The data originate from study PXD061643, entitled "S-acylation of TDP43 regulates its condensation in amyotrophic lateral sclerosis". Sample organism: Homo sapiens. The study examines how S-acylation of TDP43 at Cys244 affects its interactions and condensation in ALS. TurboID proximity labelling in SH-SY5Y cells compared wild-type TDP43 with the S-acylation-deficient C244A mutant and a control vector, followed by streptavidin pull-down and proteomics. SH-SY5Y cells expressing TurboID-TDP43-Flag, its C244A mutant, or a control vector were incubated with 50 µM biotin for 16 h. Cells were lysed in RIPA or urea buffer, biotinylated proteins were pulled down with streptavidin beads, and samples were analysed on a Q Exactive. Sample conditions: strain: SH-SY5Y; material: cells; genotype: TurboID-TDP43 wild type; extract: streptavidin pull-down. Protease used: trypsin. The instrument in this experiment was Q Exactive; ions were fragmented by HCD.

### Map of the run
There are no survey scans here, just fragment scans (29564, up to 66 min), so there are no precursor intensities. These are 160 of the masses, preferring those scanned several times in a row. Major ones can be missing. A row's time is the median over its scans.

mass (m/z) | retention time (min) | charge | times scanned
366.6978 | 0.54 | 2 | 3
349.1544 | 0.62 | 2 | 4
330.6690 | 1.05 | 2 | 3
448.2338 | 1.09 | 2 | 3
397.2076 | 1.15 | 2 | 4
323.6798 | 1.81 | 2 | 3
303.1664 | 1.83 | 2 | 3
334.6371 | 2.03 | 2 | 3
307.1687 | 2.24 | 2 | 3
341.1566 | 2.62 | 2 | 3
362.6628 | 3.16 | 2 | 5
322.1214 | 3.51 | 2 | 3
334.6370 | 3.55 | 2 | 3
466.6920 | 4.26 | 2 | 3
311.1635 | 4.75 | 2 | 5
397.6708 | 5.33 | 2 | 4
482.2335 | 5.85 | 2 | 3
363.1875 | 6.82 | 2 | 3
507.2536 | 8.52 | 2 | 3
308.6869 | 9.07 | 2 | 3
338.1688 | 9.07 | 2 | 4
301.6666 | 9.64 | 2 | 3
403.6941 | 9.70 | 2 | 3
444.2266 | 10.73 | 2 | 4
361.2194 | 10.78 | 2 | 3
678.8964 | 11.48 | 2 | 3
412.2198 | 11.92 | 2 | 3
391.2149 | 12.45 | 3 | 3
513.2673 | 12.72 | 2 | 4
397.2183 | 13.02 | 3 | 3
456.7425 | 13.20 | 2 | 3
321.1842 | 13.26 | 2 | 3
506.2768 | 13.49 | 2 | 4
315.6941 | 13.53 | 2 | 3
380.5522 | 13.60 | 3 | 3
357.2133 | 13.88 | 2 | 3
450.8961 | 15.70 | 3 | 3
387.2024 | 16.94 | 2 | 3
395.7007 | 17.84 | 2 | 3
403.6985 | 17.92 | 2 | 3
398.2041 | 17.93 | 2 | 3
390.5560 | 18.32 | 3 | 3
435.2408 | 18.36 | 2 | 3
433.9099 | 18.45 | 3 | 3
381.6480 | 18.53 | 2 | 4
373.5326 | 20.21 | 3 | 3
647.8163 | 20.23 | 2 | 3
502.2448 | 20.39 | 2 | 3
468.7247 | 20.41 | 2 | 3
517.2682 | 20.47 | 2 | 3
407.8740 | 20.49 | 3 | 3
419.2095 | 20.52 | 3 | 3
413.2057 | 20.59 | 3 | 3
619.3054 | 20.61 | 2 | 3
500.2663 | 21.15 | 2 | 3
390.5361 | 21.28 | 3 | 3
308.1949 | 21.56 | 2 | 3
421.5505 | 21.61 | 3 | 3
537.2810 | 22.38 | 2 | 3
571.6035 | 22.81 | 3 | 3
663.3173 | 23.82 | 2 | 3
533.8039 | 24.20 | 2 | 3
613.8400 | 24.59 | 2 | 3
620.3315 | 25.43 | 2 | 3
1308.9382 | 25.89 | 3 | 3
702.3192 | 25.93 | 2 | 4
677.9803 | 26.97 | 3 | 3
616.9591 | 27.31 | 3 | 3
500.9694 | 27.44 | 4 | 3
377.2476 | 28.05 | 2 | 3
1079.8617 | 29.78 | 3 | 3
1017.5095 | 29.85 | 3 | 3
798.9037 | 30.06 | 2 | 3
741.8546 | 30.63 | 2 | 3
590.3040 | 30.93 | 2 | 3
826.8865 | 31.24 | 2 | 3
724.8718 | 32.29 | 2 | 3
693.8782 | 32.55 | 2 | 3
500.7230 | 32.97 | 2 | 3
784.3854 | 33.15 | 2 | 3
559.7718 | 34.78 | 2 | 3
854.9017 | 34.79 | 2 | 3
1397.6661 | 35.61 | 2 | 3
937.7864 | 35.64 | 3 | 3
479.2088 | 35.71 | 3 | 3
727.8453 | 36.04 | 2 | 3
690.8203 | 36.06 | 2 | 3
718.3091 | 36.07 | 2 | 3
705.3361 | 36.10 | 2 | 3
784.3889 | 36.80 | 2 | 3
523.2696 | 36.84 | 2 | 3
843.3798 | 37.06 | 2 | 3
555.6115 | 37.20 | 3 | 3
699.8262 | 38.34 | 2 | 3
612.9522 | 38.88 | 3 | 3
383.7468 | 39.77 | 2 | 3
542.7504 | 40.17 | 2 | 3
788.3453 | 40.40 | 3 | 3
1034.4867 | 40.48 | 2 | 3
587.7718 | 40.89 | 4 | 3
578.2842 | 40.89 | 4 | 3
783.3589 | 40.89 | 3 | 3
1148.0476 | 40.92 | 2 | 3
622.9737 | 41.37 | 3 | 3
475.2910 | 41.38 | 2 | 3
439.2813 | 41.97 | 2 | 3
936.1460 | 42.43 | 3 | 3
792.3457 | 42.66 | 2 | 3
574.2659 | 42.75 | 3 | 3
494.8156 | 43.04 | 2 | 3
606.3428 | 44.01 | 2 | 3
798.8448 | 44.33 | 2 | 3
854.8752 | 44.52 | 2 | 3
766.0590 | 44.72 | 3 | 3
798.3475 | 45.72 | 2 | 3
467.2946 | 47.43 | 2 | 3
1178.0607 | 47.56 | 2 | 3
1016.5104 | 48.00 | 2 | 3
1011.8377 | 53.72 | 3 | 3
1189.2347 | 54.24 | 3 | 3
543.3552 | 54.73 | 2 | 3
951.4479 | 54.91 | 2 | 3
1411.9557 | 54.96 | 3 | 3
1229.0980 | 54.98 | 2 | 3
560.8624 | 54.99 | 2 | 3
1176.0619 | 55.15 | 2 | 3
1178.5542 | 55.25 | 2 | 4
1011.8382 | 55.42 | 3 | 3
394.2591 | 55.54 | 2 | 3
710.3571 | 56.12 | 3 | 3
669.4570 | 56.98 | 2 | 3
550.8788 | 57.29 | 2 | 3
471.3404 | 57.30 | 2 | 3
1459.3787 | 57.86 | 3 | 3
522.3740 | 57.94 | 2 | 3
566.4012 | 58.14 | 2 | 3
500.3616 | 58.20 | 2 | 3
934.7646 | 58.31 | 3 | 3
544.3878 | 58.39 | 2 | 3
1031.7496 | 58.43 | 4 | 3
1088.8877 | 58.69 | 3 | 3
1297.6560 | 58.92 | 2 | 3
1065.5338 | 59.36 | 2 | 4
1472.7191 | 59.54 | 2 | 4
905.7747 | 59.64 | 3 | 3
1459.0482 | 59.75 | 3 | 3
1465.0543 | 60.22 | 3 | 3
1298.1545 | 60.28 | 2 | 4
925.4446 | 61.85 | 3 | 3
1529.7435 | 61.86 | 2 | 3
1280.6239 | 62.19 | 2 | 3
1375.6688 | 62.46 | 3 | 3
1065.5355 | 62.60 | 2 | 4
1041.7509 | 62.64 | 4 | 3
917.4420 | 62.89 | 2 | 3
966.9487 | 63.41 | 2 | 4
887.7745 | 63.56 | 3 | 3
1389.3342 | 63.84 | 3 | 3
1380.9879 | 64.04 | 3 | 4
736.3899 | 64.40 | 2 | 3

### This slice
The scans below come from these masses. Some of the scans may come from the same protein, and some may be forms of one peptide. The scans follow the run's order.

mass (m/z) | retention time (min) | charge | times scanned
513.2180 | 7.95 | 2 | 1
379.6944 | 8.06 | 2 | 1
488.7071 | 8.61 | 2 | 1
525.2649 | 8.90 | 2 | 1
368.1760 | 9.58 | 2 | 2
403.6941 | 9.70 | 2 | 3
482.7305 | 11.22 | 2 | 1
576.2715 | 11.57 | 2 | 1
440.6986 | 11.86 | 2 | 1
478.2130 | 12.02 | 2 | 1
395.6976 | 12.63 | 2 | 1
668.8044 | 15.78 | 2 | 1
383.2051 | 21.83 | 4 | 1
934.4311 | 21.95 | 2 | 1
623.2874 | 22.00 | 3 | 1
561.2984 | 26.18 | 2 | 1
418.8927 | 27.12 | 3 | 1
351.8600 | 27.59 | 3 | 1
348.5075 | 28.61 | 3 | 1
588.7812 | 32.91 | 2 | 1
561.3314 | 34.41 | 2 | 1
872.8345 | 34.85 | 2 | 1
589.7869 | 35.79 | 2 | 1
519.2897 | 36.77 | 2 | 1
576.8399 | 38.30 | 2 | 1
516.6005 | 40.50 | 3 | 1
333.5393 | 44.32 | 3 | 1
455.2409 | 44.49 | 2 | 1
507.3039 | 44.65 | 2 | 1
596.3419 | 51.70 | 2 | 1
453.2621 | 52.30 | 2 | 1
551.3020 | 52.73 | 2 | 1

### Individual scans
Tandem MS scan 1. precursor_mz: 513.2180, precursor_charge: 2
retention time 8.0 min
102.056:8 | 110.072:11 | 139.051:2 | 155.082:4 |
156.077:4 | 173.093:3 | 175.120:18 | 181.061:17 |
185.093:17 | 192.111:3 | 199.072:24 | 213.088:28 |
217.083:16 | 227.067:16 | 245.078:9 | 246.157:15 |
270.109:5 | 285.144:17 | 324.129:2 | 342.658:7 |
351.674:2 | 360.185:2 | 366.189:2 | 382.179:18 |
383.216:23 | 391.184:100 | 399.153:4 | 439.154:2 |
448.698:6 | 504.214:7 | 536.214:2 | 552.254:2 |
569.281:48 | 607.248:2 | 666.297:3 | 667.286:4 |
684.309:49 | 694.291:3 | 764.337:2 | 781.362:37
Peak labels:
175.120 y1
246.157 y2
383.216 y3
569.281 y5
285.144 y5++
684.309 y6
342.658 y6++
781.362 y7
391.184 y7++
448.698 y8++
245.078 b2
366.189 y3-NH3
552.254 y5-NH3
666.297 y6-H2O
667.286 y6-NH3
764.337 y7-NH3
382.179 y7-H2O++
227.067 b2-H2O
102.056 a1
217.083 a2
504.214 parent-H2O++
185.093 internal DP-CO
213.088 internal DP
270.109 internal PDG
324.129 internal GEH
399.153 internal PDGE
536.214 internal PDGEH
607.248 internal PDGEHA
110.072 Imm-H
Sequence: EDPDGEHAR
Conf.: 99%
From: Heterogeneous nuclear ribonucleoprotein M (HNRNPM, P52272)

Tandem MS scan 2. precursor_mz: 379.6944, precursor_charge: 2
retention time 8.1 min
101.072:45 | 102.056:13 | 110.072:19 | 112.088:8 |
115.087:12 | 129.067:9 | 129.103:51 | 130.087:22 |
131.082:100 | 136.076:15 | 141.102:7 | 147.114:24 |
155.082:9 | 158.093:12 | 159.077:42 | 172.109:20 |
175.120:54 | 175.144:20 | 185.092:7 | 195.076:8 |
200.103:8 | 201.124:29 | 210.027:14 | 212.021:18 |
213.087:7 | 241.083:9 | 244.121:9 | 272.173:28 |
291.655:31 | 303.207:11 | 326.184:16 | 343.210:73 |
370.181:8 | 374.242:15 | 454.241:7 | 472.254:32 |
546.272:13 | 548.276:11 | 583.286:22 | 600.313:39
Peak labels:
175.120 y1
343.210 y3
472.254 y4
600.313 y5
159.077 b2
158.093 y1-NH3
326.184 y3-NH3
454.241 y4-H2O
583.286 y5-NH3
291.655 y5-H2O++
131.082 a2
172.109 internal AQ-CO
200.103 internal AQ
101.072 Imm-Q
102.056 Imm-E
112.088 Imm-R-NH3
Sequence: SAQEPAR
Conf.: 98%
From: DnaJ homolog subfamily B member 1 (DNAJB1, P25685)

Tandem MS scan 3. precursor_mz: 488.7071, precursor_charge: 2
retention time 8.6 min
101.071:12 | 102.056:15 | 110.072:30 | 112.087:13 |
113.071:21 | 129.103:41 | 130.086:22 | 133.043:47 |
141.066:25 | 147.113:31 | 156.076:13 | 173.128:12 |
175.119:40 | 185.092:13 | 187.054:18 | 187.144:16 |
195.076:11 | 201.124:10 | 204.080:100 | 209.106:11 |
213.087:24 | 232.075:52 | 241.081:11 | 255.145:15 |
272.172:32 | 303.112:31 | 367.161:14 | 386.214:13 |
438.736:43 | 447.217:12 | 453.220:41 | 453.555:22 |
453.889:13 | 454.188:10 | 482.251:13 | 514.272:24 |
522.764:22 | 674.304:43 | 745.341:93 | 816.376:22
Peak labels:
175.119 y1
272.172 y2
386.214 y3
514.272 y4
674.304 y5
745.341 y6
816.376 y7
232.075 b2
303.112 b3
255.145 y2-NH3
133.043 a1
204.080 a2
101.071 Imm-Q
112.087 Imm-R-NH3
Sequence: C[+57.0215]AAC[+57.0215]QNPR
Conf.: 99%
From: E3 SUMO-protein ligase RanBP2 (RANBP2, P49792)

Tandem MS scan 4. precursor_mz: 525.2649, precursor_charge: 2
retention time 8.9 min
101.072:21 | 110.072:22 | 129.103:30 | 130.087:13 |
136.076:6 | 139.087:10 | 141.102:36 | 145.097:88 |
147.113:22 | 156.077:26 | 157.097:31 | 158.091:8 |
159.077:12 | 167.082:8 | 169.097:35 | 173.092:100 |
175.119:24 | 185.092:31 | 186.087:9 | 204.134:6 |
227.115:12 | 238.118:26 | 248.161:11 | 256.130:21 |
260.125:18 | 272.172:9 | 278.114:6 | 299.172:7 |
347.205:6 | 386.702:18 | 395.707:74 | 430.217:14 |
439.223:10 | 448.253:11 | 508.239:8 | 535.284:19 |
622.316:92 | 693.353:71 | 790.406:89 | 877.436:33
Peak labels:
175.119 y1
347.205 y3
448.253 y4
535.284 y5
622.316 y6
693.353 y7
790.406 y8
395.707 y8++
877.436 y9
439.223 y9++
173.092 b2
260.125 b3
158.091 y1-NH3
386.702 y8-H2O++
430.217 y9-H2O++
145.097 a2
141.102 internal PA-CO
157.097 internal SP-CO
159.077 internal AS
167.082 internal SP-H2O
169.097 internal PA
185.092 internal SP
238.118 internal ASP-H2O
256.130 internal ASP
Sequence: TASPASSTTAR
Conf.: 99%
From: PDZ and LIM domain protein 1 (PDLIM1, O00151)

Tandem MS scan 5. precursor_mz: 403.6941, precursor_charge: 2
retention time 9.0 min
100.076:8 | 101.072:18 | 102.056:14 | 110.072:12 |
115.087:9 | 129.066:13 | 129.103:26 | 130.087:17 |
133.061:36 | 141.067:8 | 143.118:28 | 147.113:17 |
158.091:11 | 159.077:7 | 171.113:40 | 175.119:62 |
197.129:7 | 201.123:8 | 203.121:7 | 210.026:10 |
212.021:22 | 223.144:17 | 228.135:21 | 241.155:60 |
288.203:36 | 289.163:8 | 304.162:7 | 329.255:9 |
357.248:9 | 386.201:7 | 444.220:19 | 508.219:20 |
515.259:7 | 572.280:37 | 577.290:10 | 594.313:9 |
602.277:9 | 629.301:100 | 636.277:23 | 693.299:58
Peak labels:
175.119 y1
304.162 y2
508.219 y4
636.277 y6
693.299 y7
171.113 b2
228.135 b3
158.091 y1-NH3
444.220 y4-CH4SO
515.259 y5-CH4SO
572.280 y6-CH4SO
629.301 y7-CH4SO
143.118 a2
102.056 Imm-E
Sequence: LGGAGM[+15.9949]ER
Conf.: 99%
From: Heterogeneous nuclear ribonucleoprotein M (HNRNPM, P52272)

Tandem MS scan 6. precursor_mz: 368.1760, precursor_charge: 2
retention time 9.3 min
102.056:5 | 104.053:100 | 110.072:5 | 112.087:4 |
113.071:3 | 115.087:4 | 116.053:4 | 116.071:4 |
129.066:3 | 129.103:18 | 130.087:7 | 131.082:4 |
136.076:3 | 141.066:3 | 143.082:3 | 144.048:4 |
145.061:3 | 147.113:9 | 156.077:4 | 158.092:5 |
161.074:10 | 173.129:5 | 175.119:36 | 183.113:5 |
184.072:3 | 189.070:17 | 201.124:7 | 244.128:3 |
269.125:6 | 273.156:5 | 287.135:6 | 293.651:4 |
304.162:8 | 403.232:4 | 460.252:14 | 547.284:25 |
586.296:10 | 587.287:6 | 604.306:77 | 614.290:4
Peak labels:
175.119 y1
304.162 y2
403.232 y3
460.252 y4
547.284 y5
604.306 y6
189.070 b2
158.092 y1-NH3
287.135 y2-NH3
586.296 y6-H2O
293.651 y6-H2O++
161.074 a2
145.061 internal GS
244.128 internal SGV
102.056 Imm-E
104.053 Imm-M
112.087 Imm-R-NH3
Sequence: MGSGVER
Conf.: 99%
From: Heterogeneous nuclear ribonucleoprotein M (HNRNPM, P52272)

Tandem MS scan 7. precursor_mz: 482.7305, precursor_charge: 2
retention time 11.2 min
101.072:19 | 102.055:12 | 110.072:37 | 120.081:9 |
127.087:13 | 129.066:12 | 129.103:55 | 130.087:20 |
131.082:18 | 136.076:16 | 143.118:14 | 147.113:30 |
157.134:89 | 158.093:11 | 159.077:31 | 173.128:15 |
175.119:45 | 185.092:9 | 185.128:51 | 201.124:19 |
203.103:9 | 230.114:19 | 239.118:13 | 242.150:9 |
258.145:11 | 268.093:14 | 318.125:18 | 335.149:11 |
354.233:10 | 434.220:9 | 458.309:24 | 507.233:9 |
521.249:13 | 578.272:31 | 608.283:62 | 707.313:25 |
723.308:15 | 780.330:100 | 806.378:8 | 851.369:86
Peak labels:
175.119 y1
335.149 y2
507.233 y4
578.272 y5
707.313 y6
806.378 y7
159.077 b2
258.145 b3
158.093 y1-NH3
318.125 y2-NH3
131.082 a2
102.055 Imm-E
Sequence: SAVEAATC[+57.0215]R
Conf.: 99%
From: Pyrroline-5-carboxylate reductase 3 (PYCR3, Q53H96)

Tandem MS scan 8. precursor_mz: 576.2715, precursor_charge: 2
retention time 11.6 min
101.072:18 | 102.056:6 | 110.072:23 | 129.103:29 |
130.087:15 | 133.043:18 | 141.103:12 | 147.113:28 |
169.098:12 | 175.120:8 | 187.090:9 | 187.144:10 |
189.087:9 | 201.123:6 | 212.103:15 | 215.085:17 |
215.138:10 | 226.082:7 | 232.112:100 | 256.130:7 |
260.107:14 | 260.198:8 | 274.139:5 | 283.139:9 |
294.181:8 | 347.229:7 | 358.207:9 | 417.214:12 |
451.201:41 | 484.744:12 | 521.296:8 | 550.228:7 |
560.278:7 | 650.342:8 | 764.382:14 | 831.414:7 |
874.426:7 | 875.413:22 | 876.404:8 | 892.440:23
Peak labels:
147.113 y1
260.198 y2
347.229 y3
521.296 y5
650.342 y6
764.382 y7
892.440 y8
260.107 b2
129.103 y1-H2O
130.087 y1-NH3
874.426 y8-H2O
875.413 y8-NH3
133.043 a1
232.112 a2
201.123 internal SL
101.072 Imm-Q
102.056 Imm-E
Sequence: C[+57.0215]VQNESSSLK
Conf.: 99%
From: E3 SUMO-protein ligase RanBP2 (RANBP2, P49792)

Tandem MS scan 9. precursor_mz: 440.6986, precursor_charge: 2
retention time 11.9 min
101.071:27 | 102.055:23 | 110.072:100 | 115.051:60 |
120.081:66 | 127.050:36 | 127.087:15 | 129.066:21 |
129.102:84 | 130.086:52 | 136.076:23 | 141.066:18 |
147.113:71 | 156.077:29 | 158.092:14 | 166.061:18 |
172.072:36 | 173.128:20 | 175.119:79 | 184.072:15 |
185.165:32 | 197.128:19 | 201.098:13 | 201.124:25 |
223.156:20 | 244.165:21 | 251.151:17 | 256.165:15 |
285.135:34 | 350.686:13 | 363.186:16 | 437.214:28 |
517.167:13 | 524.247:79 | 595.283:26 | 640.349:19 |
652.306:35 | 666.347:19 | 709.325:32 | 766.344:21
Peak labels:
175.119 y1
437.214 y3
524.247 y4
595.283 y5
652.306 y6
709.325 y7
766.344 y8
115.051 b2
172.072 b3
158.092 y1-NH3
120.081 Imm-F
Sequence: GGGGGASFDR
Conf.: 99%
From: Heterogeneous nuclear ribonucleoprotein M (HNRNPM, P52272)

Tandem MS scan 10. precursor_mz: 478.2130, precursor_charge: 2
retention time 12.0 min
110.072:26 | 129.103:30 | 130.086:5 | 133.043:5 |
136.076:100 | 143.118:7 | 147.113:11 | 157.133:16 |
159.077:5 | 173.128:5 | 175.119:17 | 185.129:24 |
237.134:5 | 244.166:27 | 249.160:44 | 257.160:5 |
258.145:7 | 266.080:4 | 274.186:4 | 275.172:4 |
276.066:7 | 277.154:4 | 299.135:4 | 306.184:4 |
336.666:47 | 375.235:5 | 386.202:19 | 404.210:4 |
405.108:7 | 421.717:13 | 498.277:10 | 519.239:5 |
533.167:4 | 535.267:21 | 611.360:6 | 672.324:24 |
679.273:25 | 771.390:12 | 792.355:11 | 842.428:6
Peak labels:
147.113 y1
275.172 y2
404.210 y3
519.239 y4
679.273 y5
792.355 y6
277.154 b2
129.103 y1-H2O
130.086 y1-NH3
257.160 y2-H2O
258.145 y2-NH3
386.202 y3-H2O
249.160 a2
276.066 internal C[+57.0215]D
405.108 internal C[+57.0215]DE
533.167 internal C[+57.0215]DEQ
133.043 Imm-C(cam)
136.076 Imm-Y
Sequence: YLC[+57.0215]DEQK
Conf.: 99%
From: Eukaryotic translation initiation factor 4 gamma 1 (EIF4G1, Q04637)

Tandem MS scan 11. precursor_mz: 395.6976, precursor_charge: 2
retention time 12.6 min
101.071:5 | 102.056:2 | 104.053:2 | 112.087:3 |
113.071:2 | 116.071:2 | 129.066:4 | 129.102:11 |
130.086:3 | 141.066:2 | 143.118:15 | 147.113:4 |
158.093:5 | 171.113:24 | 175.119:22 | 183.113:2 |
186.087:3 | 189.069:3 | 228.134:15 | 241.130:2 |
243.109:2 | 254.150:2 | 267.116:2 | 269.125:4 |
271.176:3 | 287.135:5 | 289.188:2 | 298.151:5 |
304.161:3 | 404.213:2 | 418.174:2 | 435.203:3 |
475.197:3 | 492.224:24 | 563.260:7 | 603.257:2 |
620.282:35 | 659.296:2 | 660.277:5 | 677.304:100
Compared with scan 5, this peptide measures about 15.99 Da lighter. Recurring here: scan 5's b2, b3, y1 and y2. Moved by the same mass: that scan's y4 to 492.224, y6 to 620.282, y7 to 677.304.
Peak labels:
175.119 y1
304.161 y2
435.203 y3
492.224 y4
563.260 y5
620.282 y6
677.304 y7
171.113 b2
228.134 b3
158.093 y1-NH3
287.135 y2-NH3
418.174 y3-NH3
475.197 y4-NH3
603.257 y6-NH3
659.296 y7-H2O
660.277 y7-NH3
143.118 a2
101.071 internal GA-CO
129.066 internal GA
186.087 internal GGA
189.069 internal GM
243.109 internal GGAG
102.056 Imm-E
104.053 Imm-M
112.087 Imm-R-NH3
Sequence: LGGAGMER
Conf.: 99%
From: Heterogeneous nuclear ribonucleoprotein M (HNRNPM, P52272)

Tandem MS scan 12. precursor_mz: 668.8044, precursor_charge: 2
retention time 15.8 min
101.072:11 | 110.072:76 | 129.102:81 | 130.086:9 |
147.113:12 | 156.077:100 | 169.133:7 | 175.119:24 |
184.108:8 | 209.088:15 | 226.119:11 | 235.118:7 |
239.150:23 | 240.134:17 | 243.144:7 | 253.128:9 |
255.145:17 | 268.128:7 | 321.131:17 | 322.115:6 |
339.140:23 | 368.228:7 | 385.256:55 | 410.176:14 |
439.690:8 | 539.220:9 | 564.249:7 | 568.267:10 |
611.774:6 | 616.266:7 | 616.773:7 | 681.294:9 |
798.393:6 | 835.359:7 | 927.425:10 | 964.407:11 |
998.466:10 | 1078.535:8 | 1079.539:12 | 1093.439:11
Peak labels:
156.077 y1
255.145 y2
368.228 y3
798.393 y7
927.425 y8
998.466 y9
568.267 y10++
339.140 b3
410.176 b4
539.220 b5
681.294 b7
616.773 y11-NH3++
321.131 b3-H2O
322.115 b3-NH3
101.072 Imm-Q
110.072 Imm-H
Sequence: SNHAEAAQC[+57.0215]LVH
Conf.: 99%
From: Dedicator of cytokinesis protein 7 (DOCK7, Q96N67)

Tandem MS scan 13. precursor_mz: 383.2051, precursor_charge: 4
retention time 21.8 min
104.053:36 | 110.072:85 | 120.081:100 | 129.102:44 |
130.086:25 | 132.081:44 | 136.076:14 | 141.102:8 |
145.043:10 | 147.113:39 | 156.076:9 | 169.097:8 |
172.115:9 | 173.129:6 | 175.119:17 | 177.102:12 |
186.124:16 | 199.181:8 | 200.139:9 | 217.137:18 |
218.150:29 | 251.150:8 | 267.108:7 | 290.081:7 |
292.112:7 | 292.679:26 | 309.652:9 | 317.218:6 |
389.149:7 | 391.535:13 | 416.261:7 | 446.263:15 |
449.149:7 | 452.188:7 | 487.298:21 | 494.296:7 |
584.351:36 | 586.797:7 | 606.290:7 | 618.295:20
Peak labels:
175.119 y1
416.261 y3
487.298 y4
584.351 y5
292.679 y5++
586.797 y10++
391.535 y10+++
217.137 a2
452.188 internal HEGQ
104.053 Imm-M
110.072 Imm-H
Sequence: MLLHEGQHPAQLR
Conf.: 90%
From: Pyrroline-5-carboxylate reductase 3 (PYCR3, Q53H96)

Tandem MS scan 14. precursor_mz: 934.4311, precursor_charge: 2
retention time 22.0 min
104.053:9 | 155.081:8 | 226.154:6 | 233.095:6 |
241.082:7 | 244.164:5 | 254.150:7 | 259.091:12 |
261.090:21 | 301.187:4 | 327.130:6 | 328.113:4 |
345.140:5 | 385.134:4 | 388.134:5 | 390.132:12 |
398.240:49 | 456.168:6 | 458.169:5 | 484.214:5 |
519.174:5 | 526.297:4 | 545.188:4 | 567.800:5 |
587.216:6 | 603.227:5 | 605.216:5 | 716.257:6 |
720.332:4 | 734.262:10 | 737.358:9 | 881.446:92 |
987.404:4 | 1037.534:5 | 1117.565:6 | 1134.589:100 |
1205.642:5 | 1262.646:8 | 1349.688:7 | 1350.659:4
Peak labels:
244.164 y2
301.187 y3
398.240 y4
526.297 y6
881.446 y10
1037.534 y12
1134.589 y13
567.800 y13++
1262.646 y15
1349.688 y16
261.090 b2
390.132 b3
519.174 b4
734.262 b7
987.404 b10
226.154 y2-H2O
1117.565 y13-NH3
716.257 b7-H2O
233.095 a2
155.081 internal PG
241.082 internal EE-H2O
254.150 internal PGV
259.091 internal EE
345.140 internal ESGA
388.134 internal EEE
484.214 internal PSGNGA
104.053 Imm-M
Sequence: MEEESGAPGVPSGNGAPGPK
Conf.: 99%
From: Heterogeneous nuclear ribonucleoprotein M (HNRNPM, P52272)

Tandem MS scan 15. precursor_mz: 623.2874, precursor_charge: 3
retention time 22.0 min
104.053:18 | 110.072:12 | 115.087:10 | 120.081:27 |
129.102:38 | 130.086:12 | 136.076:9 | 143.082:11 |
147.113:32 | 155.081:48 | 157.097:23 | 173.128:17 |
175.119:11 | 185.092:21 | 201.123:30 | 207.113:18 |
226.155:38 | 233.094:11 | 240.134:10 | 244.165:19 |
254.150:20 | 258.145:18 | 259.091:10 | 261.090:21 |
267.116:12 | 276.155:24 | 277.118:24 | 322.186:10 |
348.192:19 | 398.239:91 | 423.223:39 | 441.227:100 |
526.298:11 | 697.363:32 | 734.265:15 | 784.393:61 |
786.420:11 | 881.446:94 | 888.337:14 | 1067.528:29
The same neutral mass as scan 14, at another charge and at about the same time. The peaks in common include that scan's b2, b7, y2, y4, y6 and y10.
Peak labels:
147.113 y1
244.165 y2
398.239 y4
526.298 y6
697.363 y8
784.393 y9
881.446 y10
441.227 y10++
261.090 b2
734.265 b7
888.337 b9
129.102 y1-H2O
130.086 y1-NH3
226.155 y2-H2O
233.094 a2
155.081 internal PG
157.097 internal GV
185.092 internal PS
254.150 internal PGV
259.091 internal EE
104.053 Imm-M
Sequence: MEEESGAPGVPSGNGAPGPK
Conf.: 99%
From: Heterogeneous nuclear ribonucleoprotein M (HNRNPM, P52272)

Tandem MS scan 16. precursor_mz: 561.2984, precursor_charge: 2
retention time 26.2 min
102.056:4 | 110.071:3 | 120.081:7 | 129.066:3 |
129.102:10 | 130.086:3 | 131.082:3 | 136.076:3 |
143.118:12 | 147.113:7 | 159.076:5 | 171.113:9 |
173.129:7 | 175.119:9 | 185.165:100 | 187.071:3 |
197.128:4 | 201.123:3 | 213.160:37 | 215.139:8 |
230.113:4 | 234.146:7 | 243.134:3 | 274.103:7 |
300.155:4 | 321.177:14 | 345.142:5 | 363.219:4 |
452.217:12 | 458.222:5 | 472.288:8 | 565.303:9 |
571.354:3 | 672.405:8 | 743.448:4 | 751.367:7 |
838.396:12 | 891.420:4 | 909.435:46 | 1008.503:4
Peak labels:
147.113 y1
234.146 y2
321.177 y3
452.217 y4
565.303 y5
751.367 y7
838.396 y8
909.435 y9
1008.503 y10
213.160 b2
129.102 y1-H2O
130.086 y1-NH3
891.420 y9-H2O
185.165 a2
131.082 internal AS-CO
143.118 internal VA-CO
159.076 internal AS
171.113 internal VA
187.071 internal GE
215.139 internal EL-CO
243.134 internal EL
274.103 internal SGE
300.155 internal GEL
345.142 internal ASGE
102.056 Imm-E
Sequence: LVASGELMSSK
Conf.: 99%
From: U5 small nuclear ribonucleoprotein 200 kDa helicase (SNRNP200, O75643)

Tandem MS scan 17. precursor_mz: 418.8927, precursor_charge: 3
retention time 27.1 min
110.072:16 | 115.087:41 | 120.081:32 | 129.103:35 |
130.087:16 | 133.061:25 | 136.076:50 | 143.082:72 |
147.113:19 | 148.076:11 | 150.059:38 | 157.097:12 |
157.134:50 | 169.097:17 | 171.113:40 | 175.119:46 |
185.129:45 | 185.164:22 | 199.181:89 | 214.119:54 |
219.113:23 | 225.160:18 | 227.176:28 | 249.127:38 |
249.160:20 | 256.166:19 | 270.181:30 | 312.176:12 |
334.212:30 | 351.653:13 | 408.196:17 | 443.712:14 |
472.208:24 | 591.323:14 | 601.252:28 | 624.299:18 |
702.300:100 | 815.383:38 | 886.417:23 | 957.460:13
Peak labels:
175.119 y1
312.176 y2
472.208 y3
601.252 y4
702.300 y5
351.653 y5++
815.383 y6
408.196 y6++
886.417 y7
443.712 y7++
957.460 y8
227.176 b2
199.181 a2
214.119 internal AAA
256.166 internal LAA
110.072 Imm-H
Sequence: ILAAALTEC[+57.0215]HR
Conf.: 99%
From: Ran GTPase-activating protein 1 (RANGAP1, P46060)

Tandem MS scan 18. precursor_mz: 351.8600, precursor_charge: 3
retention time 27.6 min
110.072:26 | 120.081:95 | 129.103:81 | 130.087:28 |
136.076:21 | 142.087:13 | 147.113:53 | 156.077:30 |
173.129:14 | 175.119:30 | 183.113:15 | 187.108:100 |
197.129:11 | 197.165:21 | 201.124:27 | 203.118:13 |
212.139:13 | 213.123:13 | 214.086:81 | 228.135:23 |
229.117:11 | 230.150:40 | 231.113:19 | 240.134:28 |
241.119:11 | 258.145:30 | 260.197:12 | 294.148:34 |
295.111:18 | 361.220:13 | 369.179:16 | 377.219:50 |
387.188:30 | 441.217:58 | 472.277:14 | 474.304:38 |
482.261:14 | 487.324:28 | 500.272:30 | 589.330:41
Peak labels:
147.113 y1
294.148 y2
441.217 y3
258.145 b2
387.188 b3
500.272 b4
129.103 y1-H2O
130.087 y1-NH3
377.219 y3-CH4SO
240.134 b2-H2O
241.119 b2-NH3
369.179 b3-H2O
482.261 b4-H2O
230.150 a2
472.277 a4
120.081 Imm-F
Sequence: KEELLFM[+15.9949]K
Conf.: 99%
From: Keratin, type I cytoskeletal 18 (KRT18, P05783) (or a close relative)

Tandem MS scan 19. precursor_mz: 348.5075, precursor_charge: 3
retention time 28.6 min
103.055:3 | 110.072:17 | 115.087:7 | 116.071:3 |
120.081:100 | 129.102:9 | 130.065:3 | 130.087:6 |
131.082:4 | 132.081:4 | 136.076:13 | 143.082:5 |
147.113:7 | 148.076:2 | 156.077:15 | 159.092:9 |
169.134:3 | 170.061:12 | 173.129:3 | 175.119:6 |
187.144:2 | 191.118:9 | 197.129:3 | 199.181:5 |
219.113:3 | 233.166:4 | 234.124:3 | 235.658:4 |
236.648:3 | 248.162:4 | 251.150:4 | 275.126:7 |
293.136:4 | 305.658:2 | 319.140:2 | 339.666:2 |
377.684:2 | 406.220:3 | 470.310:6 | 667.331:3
Peak labels:
156.077 y1
293.136 y2
406.220 y3
305.658 y5++
667.331 y6
377.684 y7++
219.113 b2
275.126 y2-H2O
191.118 a2
115.087 internal AA-CO
143.082 internal AA
251.150 internal LH
110.072 Imm-H
120.081 Imm-F
Sequence: FAASGGFLHH
Conf.: 95%
From: Polymerase delta-interacting protein 3 (POLDIP3, Q9BY77)

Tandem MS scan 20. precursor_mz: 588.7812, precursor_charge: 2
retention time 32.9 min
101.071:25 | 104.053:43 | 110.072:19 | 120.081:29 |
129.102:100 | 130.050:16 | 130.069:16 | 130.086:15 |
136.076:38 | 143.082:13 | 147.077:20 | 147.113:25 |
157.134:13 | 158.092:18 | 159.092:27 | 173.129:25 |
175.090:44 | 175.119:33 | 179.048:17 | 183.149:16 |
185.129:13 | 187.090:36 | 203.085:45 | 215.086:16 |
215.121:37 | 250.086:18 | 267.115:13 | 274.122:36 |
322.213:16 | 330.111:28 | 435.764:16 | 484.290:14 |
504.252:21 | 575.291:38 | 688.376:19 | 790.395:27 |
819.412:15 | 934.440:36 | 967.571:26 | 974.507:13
Peak labels: no assignments
Sequence: not identified

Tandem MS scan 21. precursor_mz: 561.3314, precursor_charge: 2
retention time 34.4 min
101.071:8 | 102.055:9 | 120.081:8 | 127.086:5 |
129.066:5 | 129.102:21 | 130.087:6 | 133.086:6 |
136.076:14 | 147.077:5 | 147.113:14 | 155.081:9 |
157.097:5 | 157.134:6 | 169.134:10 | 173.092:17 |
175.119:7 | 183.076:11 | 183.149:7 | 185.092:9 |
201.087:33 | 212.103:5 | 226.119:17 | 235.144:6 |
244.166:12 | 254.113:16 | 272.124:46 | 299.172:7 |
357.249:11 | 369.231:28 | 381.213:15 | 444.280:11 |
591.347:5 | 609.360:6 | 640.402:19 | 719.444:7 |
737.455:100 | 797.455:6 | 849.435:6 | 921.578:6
Peak labels:
147.113 y1
357.249 y3
444.280 y4
640.402 y6
737.455 y7
369.231 y7++
921.578 y9
201.087 b2
272.124 b3
129.102 y1-H2O
130.087 y1-NH3
719.444 y7-H2O
183.076 b2-H2O
254.113 b3-H2O
102.055 a1
173.092 a2
157.097 internal SP-CO
185.092 internal SP
381.213 internal PPVS
591.347 internal PPVSPL
Sequence: EAALPPVSPLK
Conf.: 99%
From: Eukaryotic translation initiation factor 4 gamma 1 (EIF4G1, Q04637)

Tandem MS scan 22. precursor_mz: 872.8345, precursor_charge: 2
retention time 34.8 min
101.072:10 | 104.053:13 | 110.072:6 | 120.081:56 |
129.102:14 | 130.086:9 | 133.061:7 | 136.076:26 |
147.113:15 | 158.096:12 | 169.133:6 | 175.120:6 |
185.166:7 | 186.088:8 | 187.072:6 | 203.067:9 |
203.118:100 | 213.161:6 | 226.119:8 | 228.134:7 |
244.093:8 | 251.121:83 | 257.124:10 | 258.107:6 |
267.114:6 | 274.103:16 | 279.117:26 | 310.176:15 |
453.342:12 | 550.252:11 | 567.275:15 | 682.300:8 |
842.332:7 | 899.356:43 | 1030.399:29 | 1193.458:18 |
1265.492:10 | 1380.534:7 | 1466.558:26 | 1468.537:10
Peak labels:
147.113 y1
310.176 y2
567.275 y4
682.300 y5
842.332 y6
899.356 y7
1030.399 y8
1193.458 y9
1466.558 y12
279.117 b2
129.102 y1-H2O
130.086 y1-NH3
550.252 y4-NH3
251.121 a2
187.072 internal DA
203.067 internal SD
244.093 internal DQ
258.107 internal QE
274.103 internal SDA
101.072 Imm-Q
104.053 Imm-M
120.081 Imm-F
136.076 Imm-Y
Sequence: FMSDAYMGC[+57.0215]DQEYK
Conf.: 99%
From: U5 small nuclear ribonucleoprotein 200 kDa helicase (SNRNP200, O75643)

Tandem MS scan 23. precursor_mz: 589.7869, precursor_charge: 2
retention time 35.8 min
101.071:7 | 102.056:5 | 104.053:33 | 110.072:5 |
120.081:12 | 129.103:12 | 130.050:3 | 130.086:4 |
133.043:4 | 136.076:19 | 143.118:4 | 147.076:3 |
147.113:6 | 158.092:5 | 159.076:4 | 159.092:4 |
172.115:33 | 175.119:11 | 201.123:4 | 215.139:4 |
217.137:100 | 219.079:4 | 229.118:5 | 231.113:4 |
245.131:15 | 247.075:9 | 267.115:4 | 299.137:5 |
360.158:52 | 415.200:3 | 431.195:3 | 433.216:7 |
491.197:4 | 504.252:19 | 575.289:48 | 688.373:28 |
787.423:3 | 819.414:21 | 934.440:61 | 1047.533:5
Peak labels:
175.119 y1
433.216 y4
504.252 y5
575.289 y6
688.373 y7
819.414 y8
934.440 y9
1047.533 y10
245.131 b2
360.158 b3
491.197 b4
158.092 y1-NH3
415.200 y4-H2O
217.137 a2
201.123 internal ID-CO
219.079 internal DM-CO
229.118 internal ID
247.075 internal DM
431.195 internal DMLA
104.053 Imm-M
Sequence: MIDMLAANSGR
Conf.: 99%
From: Probable ATP-dependent RNA helicase DDX46 (DDX46, Q7L014)

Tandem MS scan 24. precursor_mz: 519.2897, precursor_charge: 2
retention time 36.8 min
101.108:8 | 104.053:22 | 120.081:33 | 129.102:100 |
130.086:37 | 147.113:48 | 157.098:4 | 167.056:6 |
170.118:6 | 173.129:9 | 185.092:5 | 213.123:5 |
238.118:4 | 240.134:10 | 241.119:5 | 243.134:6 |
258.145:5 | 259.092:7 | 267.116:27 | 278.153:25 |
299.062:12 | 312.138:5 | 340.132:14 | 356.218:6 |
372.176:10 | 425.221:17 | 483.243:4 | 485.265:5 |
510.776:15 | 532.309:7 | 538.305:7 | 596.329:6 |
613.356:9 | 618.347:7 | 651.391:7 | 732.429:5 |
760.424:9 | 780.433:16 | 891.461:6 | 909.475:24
Against scan 18, this peptide measures about 15.99 Da lighter. Shared peaks include that scan's b2 and y1. Shifted by that mass: scan 18's y2 to 278.153, y3 to 425.221.
Peak labels:
147.113 y1
278.153 y2
425.221 y3
538.305 y4
651.391 y5
780.433 y6
909.475 y7
258.145 b2
613.356 b5
760.424 b6
891.461 b7
129.102 y1-H2O
130.086 y1-NH3
240.134 b2-H2O
241.119 b2-NH3
483.243 b4-NH3
596.329 b5-NH3
101.108 a1
732.429 a6
510.776 parent-NH3++
243.134 internal EL
259.092 internal EE
356.218 internal ELL
372.176 internal EEL
104.053 Imm-M
120.081 Imm-F
Sequence: KEELLFMK
Conf.: 99%
From: Keratin, type I cytoskeletal 18 (KRT18, P05783) (or a close relative)

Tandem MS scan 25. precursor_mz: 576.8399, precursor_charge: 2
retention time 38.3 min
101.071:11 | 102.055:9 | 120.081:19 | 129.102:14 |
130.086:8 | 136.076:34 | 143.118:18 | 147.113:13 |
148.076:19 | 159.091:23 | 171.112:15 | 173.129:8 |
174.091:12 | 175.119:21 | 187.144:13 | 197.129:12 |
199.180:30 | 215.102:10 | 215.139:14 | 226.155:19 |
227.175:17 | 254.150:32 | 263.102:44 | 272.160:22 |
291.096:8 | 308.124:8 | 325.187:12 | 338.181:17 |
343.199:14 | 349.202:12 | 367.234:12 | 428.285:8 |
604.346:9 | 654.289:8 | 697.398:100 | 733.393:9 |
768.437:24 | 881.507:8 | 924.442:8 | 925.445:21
Peak labels:
175.119 y1
697.398 y7
349.202 y7++
768.437 y8
171.112 b2
272.160 b3
254.150 b3-H2O
367.234 b4-H2O
143.118 a2
Sequence: GLTLAPGLSPAR
Conf.: 90%
From: Interferon regulatory factor 2-binding protein 1 (IRF2BP1, Q8IU81)

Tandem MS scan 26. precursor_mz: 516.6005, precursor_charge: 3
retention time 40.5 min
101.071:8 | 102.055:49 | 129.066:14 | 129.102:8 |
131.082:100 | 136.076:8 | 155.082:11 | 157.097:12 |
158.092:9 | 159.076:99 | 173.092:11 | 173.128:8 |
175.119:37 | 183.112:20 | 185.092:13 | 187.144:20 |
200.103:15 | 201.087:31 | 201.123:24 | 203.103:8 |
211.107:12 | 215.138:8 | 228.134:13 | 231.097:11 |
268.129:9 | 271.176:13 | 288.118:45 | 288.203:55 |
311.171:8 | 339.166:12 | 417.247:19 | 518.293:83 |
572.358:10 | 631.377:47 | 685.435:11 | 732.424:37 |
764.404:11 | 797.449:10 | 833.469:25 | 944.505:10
Peak labels:
175.119 y1
288.203 y2
417.247 y3
518.293 y4
631.377 y5
732.424 y6
833.469 y7
159.076 b2
288.118 b3
158.092 y1-NH3
271.176 y2-NH3
944.505 y8-H2O
131.082 a2
101.071 internal GA-CO
129.066 internal GA
129.102 internal VG-CO
157.097 internal VG
173.092 internal AE-CO
185.092 internal TT-H2O
187.144 internal TL-CO
200.103 internal GAA
201.087 internal AE
203.103 internal TT
215.138 internal TL
228.134 internal VGA
231.097 internal ET
102.055 Imm-E
Sequence: SAEVGAAETTLTELR
Conf.: 99%
From: Keratin, type I cytoskeletal 18 (KRT18, P05783) (or a close relative)

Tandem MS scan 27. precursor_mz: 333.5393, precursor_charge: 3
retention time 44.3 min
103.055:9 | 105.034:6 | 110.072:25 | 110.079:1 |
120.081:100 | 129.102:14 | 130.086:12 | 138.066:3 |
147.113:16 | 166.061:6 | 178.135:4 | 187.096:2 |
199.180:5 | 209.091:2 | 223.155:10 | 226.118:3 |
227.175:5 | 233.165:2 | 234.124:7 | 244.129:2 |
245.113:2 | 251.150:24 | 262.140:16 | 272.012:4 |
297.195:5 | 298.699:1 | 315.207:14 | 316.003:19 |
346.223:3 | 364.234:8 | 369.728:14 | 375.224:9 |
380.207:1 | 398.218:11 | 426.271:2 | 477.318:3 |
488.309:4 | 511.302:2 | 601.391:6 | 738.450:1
Peak labels:
147.113 y1
262.140 y2
375.224 y3
488.309 y4
601.391 y5
738.450 y6
369.728 y6++
426.271 y7++
398.218 b3
511.302 b4
129.102 y1-H2O
130.086 y1-NH3
244.129 y2-H2O
245.113 y2-NH3
380.207 b3-H2O
233.165 a2
199.180 internal LL-CO
223.155 internal LH-CO
227.175 internal LL
251.150 internal LH
364.234 internal LHL
477.318 internal LHLL
110.072 Imm-H
120.081 Imm-F
Sequence: FLHLLLDK
Conf.: 99%
From: Dedicator of cytokinesis protein 7 (DOCK7, Q96N67)

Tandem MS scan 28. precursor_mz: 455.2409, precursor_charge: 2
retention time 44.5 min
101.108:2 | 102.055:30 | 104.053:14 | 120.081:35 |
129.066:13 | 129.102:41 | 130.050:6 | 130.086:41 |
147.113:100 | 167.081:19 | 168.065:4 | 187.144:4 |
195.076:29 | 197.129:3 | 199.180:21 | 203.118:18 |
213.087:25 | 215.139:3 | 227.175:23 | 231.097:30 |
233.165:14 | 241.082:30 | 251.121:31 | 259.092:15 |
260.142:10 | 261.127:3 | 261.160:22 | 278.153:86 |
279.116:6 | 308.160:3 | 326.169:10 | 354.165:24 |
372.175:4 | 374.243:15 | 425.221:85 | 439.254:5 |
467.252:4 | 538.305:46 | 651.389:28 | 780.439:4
Compared with scan 24, this peptide measures about 128.10 Da lighter. Recurring here: that scan's y1, y2, y3, y4, y5 and y6.
Peak labels:
147.113 y1
278.153 y2
425.221 y3
538.305 y4
651.389 y5
780.439 y6
259.092 b2
372.175 b3
129.102 y1-H2O
130.086 y1-NH3
260.142 y2-H2O
261.127 y2-NH3
241.082 b2-H2O
354.165 b3-H2O
467.252 b4-H2O
102.055 a1
231.097 a2
199.180 internal LL-CO
227.175 internal LL
233.165 internal LF-CO
251.121 internal FM-CO
261.160 internal LF
279.116 internal FM
374.243 internal LLF
101.108 Imm-K
104.053 Imm-M
120.081 Imm-F
Sequence: EELLFMK
Conf.: 99%
From: Keratin, type I cytoskeletal 18 (KRT18, P05783) (or a close relative)

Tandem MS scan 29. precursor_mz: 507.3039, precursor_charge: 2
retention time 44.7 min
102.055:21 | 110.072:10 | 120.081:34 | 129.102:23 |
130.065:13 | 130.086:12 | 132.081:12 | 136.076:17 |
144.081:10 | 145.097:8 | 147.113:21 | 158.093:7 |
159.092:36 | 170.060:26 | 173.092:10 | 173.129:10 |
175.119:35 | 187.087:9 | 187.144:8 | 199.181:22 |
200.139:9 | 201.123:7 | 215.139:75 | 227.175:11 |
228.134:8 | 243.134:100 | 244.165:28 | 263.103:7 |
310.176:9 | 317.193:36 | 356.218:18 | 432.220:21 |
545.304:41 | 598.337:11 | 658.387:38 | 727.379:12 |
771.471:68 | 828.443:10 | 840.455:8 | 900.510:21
Peak labels:
175.119 y1
317.193 y3
432.220 y4
545.304 y5
658.387 y6
771.471 y7
900.510 y8
243.134 b2
356.218 b3
158.093 y1-NH3
215.139 a2
199.181 internal LL-CO
227.175 internal LL
102.055 Imm-E
Sequence: IELLIDAAR
Conf.: 99%
From: Interferon regulatory factor 2-binding protein 1 (IRF2BP1, Q8IU81)

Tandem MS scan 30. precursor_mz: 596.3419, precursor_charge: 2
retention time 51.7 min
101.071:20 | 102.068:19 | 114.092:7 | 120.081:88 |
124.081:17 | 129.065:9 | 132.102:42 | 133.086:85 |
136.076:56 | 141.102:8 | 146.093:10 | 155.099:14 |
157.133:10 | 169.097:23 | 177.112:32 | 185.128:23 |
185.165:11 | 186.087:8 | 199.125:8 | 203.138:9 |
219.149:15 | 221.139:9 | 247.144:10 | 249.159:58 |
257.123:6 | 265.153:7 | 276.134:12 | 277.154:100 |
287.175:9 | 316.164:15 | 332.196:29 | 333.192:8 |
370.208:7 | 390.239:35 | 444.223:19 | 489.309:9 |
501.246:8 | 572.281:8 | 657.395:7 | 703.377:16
Peak labels:
132.102 y1
203.138 y2
703.377 y7
277.154 b2
390.239 b3
489.309 b4
657.395 b6
114.092 y1-H2O
185.128 y2-H2O
370.208 y4-H2O
249.159 a2
129.065 internal GA
141.102 internal PA-CO
169.097 internal PA
186.087 internal QG
257.123 internal QGA
276.134 internal FQ
316.164 internal PAF
444.223 internal PAFQ
501.246 internal PAFQG
572.281 internal PAFQGA
101.071 Imm-Q
120.081 Imm-F
136.076 Imm-Y
Sequence: YLLVPAFQGAL
Conf.: 99%
From: Immunoglobulin-binding protein 1 (IGBP1, P78318)

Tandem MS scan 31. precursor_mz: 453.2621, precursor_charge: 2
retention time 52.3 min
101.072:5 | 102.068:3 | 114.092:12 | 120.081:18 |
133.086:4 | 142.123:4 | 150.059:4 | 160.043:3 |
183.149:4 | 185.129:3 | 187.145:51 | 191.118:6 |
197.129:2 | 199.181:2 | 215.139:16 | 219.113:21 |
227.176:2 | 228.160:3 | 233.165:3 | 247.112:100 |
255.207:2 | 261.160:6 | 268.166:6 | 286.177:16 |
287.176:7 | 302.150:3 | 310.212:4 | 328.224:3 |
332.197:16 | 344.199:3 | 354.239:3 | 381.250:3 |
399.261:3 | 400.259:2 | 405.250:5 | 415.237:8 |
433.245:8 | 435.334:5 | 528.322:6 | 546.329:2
Peak labels:
150.059 y1
247.112 y2
215.139 b2
286.177 b3
433.245 b4
546.329 b5
197.129 b2-H2O
268.166 b3-H2O
415.237 b4-H2O
528.322 b5-H2O
187.145 a2
405.250 a4
185.129 internal IA
191.118 internal AF-CO
199.181 internal LL-CO
219.113 internal AF
227.176 internal LL
233.165 internal FL-CO
261.160 internal FL
332.197 internal IAF
120.081 Imm-F
Sequence: TIAFLLPM
Conf.: 99%
From: Probable ATP-dependent RNA helicase DDX46 (DDX46, Q7L014)

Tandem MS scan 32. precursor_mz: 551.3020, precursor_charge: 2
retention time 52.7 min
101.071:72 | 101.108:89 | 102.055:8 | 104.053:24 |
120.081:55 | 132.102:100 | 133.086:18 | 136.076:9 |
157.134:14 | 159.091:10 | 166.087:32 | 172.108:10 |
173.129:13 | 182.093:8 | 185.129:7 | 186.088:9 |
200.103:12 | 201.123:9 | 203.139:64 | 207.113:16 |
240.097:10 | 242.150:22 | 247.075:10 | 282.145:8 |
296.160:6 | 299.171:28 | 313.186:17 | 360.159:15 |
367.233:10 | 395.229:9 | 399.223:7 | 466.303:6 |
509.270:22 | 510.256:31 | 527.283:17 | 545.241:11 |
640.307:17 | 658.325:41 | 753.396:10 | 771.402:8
Peak labels:
132.102 y1
203.139 y2
186.088 b2
299.171 b3
527.283 b5
658.325 b6
771.402 b7
185.129 y2-H2O
313.186 y3-H2O
282.145 b3-NH3
395.229 b4-NH3
509.270 b5-H2O
510.256 b5-NH3
640.307 b6-H2O
753.396 b7-H2O
101.071 a1
172.108 internal QA-CO
200.103 internal QA
242.150 internal LQ
247.075 internal DM
360.159 internal LDM
399.223 internal GLLD
104.053 Imm-M
Sequence: QGLLDMLQAL
Conf.: 99%
From: Transportin-3 (TNPO3, Q9Y5L0)

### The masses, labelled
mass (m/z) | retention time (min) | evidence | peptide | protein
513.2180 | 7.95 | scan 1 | EDPDGEHAR | HNRNPM
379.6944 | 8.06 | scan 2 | SAQEPAR | DNAJB1
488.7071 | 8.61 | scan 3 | C[+57.0215]AAC[+57.0215]QNPR | RANBP2
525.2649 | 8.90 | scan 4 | TASPASSTTAR | PDLIM1
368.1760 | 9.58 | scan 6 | MGSGVER | HNRNPM
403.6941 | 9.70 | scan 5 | LGGAGM[+15.9949]ER | HNRNPM
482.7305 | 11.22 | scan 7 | SAVEAATC[+57.0215]R | PYCR3
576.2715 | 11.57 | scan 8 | C[+57.0215]VQNESSSLK | RANBP2
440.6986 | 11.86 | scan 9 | GGGGGASFDR | HNRNPM
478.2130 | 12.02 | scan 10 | YLC[+57.0215]DEQK | EIF4G1
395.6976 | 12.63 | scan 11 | LGGAGMER | HNRNPM
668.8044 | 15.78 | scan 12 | SNHAEAAQC[+57.0215]LVH | DOCK7
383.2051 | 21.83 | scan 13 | MLLHEGQHPAQLR | PYCR3
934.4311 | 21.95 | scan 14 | MEEESGAPGVPSGNGAPGPK | HNRNPM
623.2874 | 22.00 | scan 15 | MEEESGAPGVPSGNGAPGPK | HNRNPM
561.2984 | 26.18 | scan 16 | LVASGELMSSK | SNRNP200
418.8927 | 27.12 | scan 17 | ILAAALTEC[+57.0215]HR | RANGAP1
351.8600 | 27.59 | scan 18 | KEELLFM[+15.9949]K | KRT18 (or a close relative)
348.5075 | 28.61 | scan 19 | FAASGGFLHH | POLDIP3
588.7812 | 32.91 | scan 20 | not assigned | -
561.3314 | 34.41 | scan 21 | EAALPPVSPLK | EIF4G1
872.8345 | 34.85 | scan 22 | FMSDAYMGC[+57.0215]DQEYK | SNRNP200
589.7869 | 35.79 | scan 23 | MIDMLAANSGR | DDX46
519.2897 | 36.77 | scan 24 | KEELLFMK | KRT18 (or a close relative)
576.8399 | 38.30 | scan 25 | GLTLAPGLSPAR | IRF2BP1
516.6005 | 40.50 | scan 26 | SAEVGAAETTLTELR | KRT18 (or a close relative)
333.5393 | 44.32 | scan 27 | FLHLLLDK | DOCK7
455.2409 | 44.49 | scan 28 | EELLFMK | KRT18 (or a close relative)
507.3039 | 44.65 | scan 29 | IELLIDAAR | IRF2BP1
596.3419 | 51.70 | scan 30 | YLLVPAFQGAL | IGBP1
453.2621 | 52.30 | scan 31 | TIAFLLPM | DDX46
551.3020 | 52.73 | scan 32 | QGLLDMLQAL | TNPO3

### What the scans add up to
- Scans 1, 5, 6, 9, 11, 14 and 15: 5 peptides of Heterogeneous nuclear ribonucleoprotein M (HNRNPM, P52272). These scans cover residues 18-37, 146-154, 411-418, 511-517 and 612-621 of its 730 residues.
- Scans 3 and 8: 2 peptides of E3 SUMO-protein ligase RanBP2 (RANBP2, P49792). These scans cover residues 1499-1506 and 1791-1800 of its 3224 residues.
- Scans 7 and 13: 2 peptides of Pyrroline-5-carboxylate reductase 3 (PYCR3, Q53H96). These scans cover residues 219-231 and 259-267 of its 274 residues.
- Scans 10 and 21: 2 peptides of Eukaryotic translation initiation factor 4 gamma 1 (EIF4G1, Q04637). These scans cover residues 1224-1234 and 1514-1520 of its 1599 residues.
- Scans 12 and 27: 2 peptides of Dedicator of cytokinesis protein 7 (DOCK7, Q96N67). These scans cover residues 788-795 and 1702-1713 of its 2140 residues.
- Scans 16 and 22: 2 peptides of U5 small nuclear ribonucleoprotein 200 kDa helicase (SNRNP200, O75643). These scans cover residues 244-254 and 2108-2121 of its 2136 residues.
- Scans 18, 24, 26 and 28: 3 peptides of Keratin, type I cytoskeletal 18 (KRT18, P05783). These scans cover residues 207-214 and 286-300 of its 430 residues.
- Scans 23 and 31: 2 peptides of Probable ATP-dependent RNA helicase DDX46 (DDX46, Q7L014). These scans cover residues 423-430 and 506-516 of its 1031 residues.
- Scans 25 and 29: 2 peptides of Interferon regulatory factor 2-binding protein 1 (IRF2BP1, Q8IU81). These scans cover residues 45-53 and 178-189 of its 584 residues.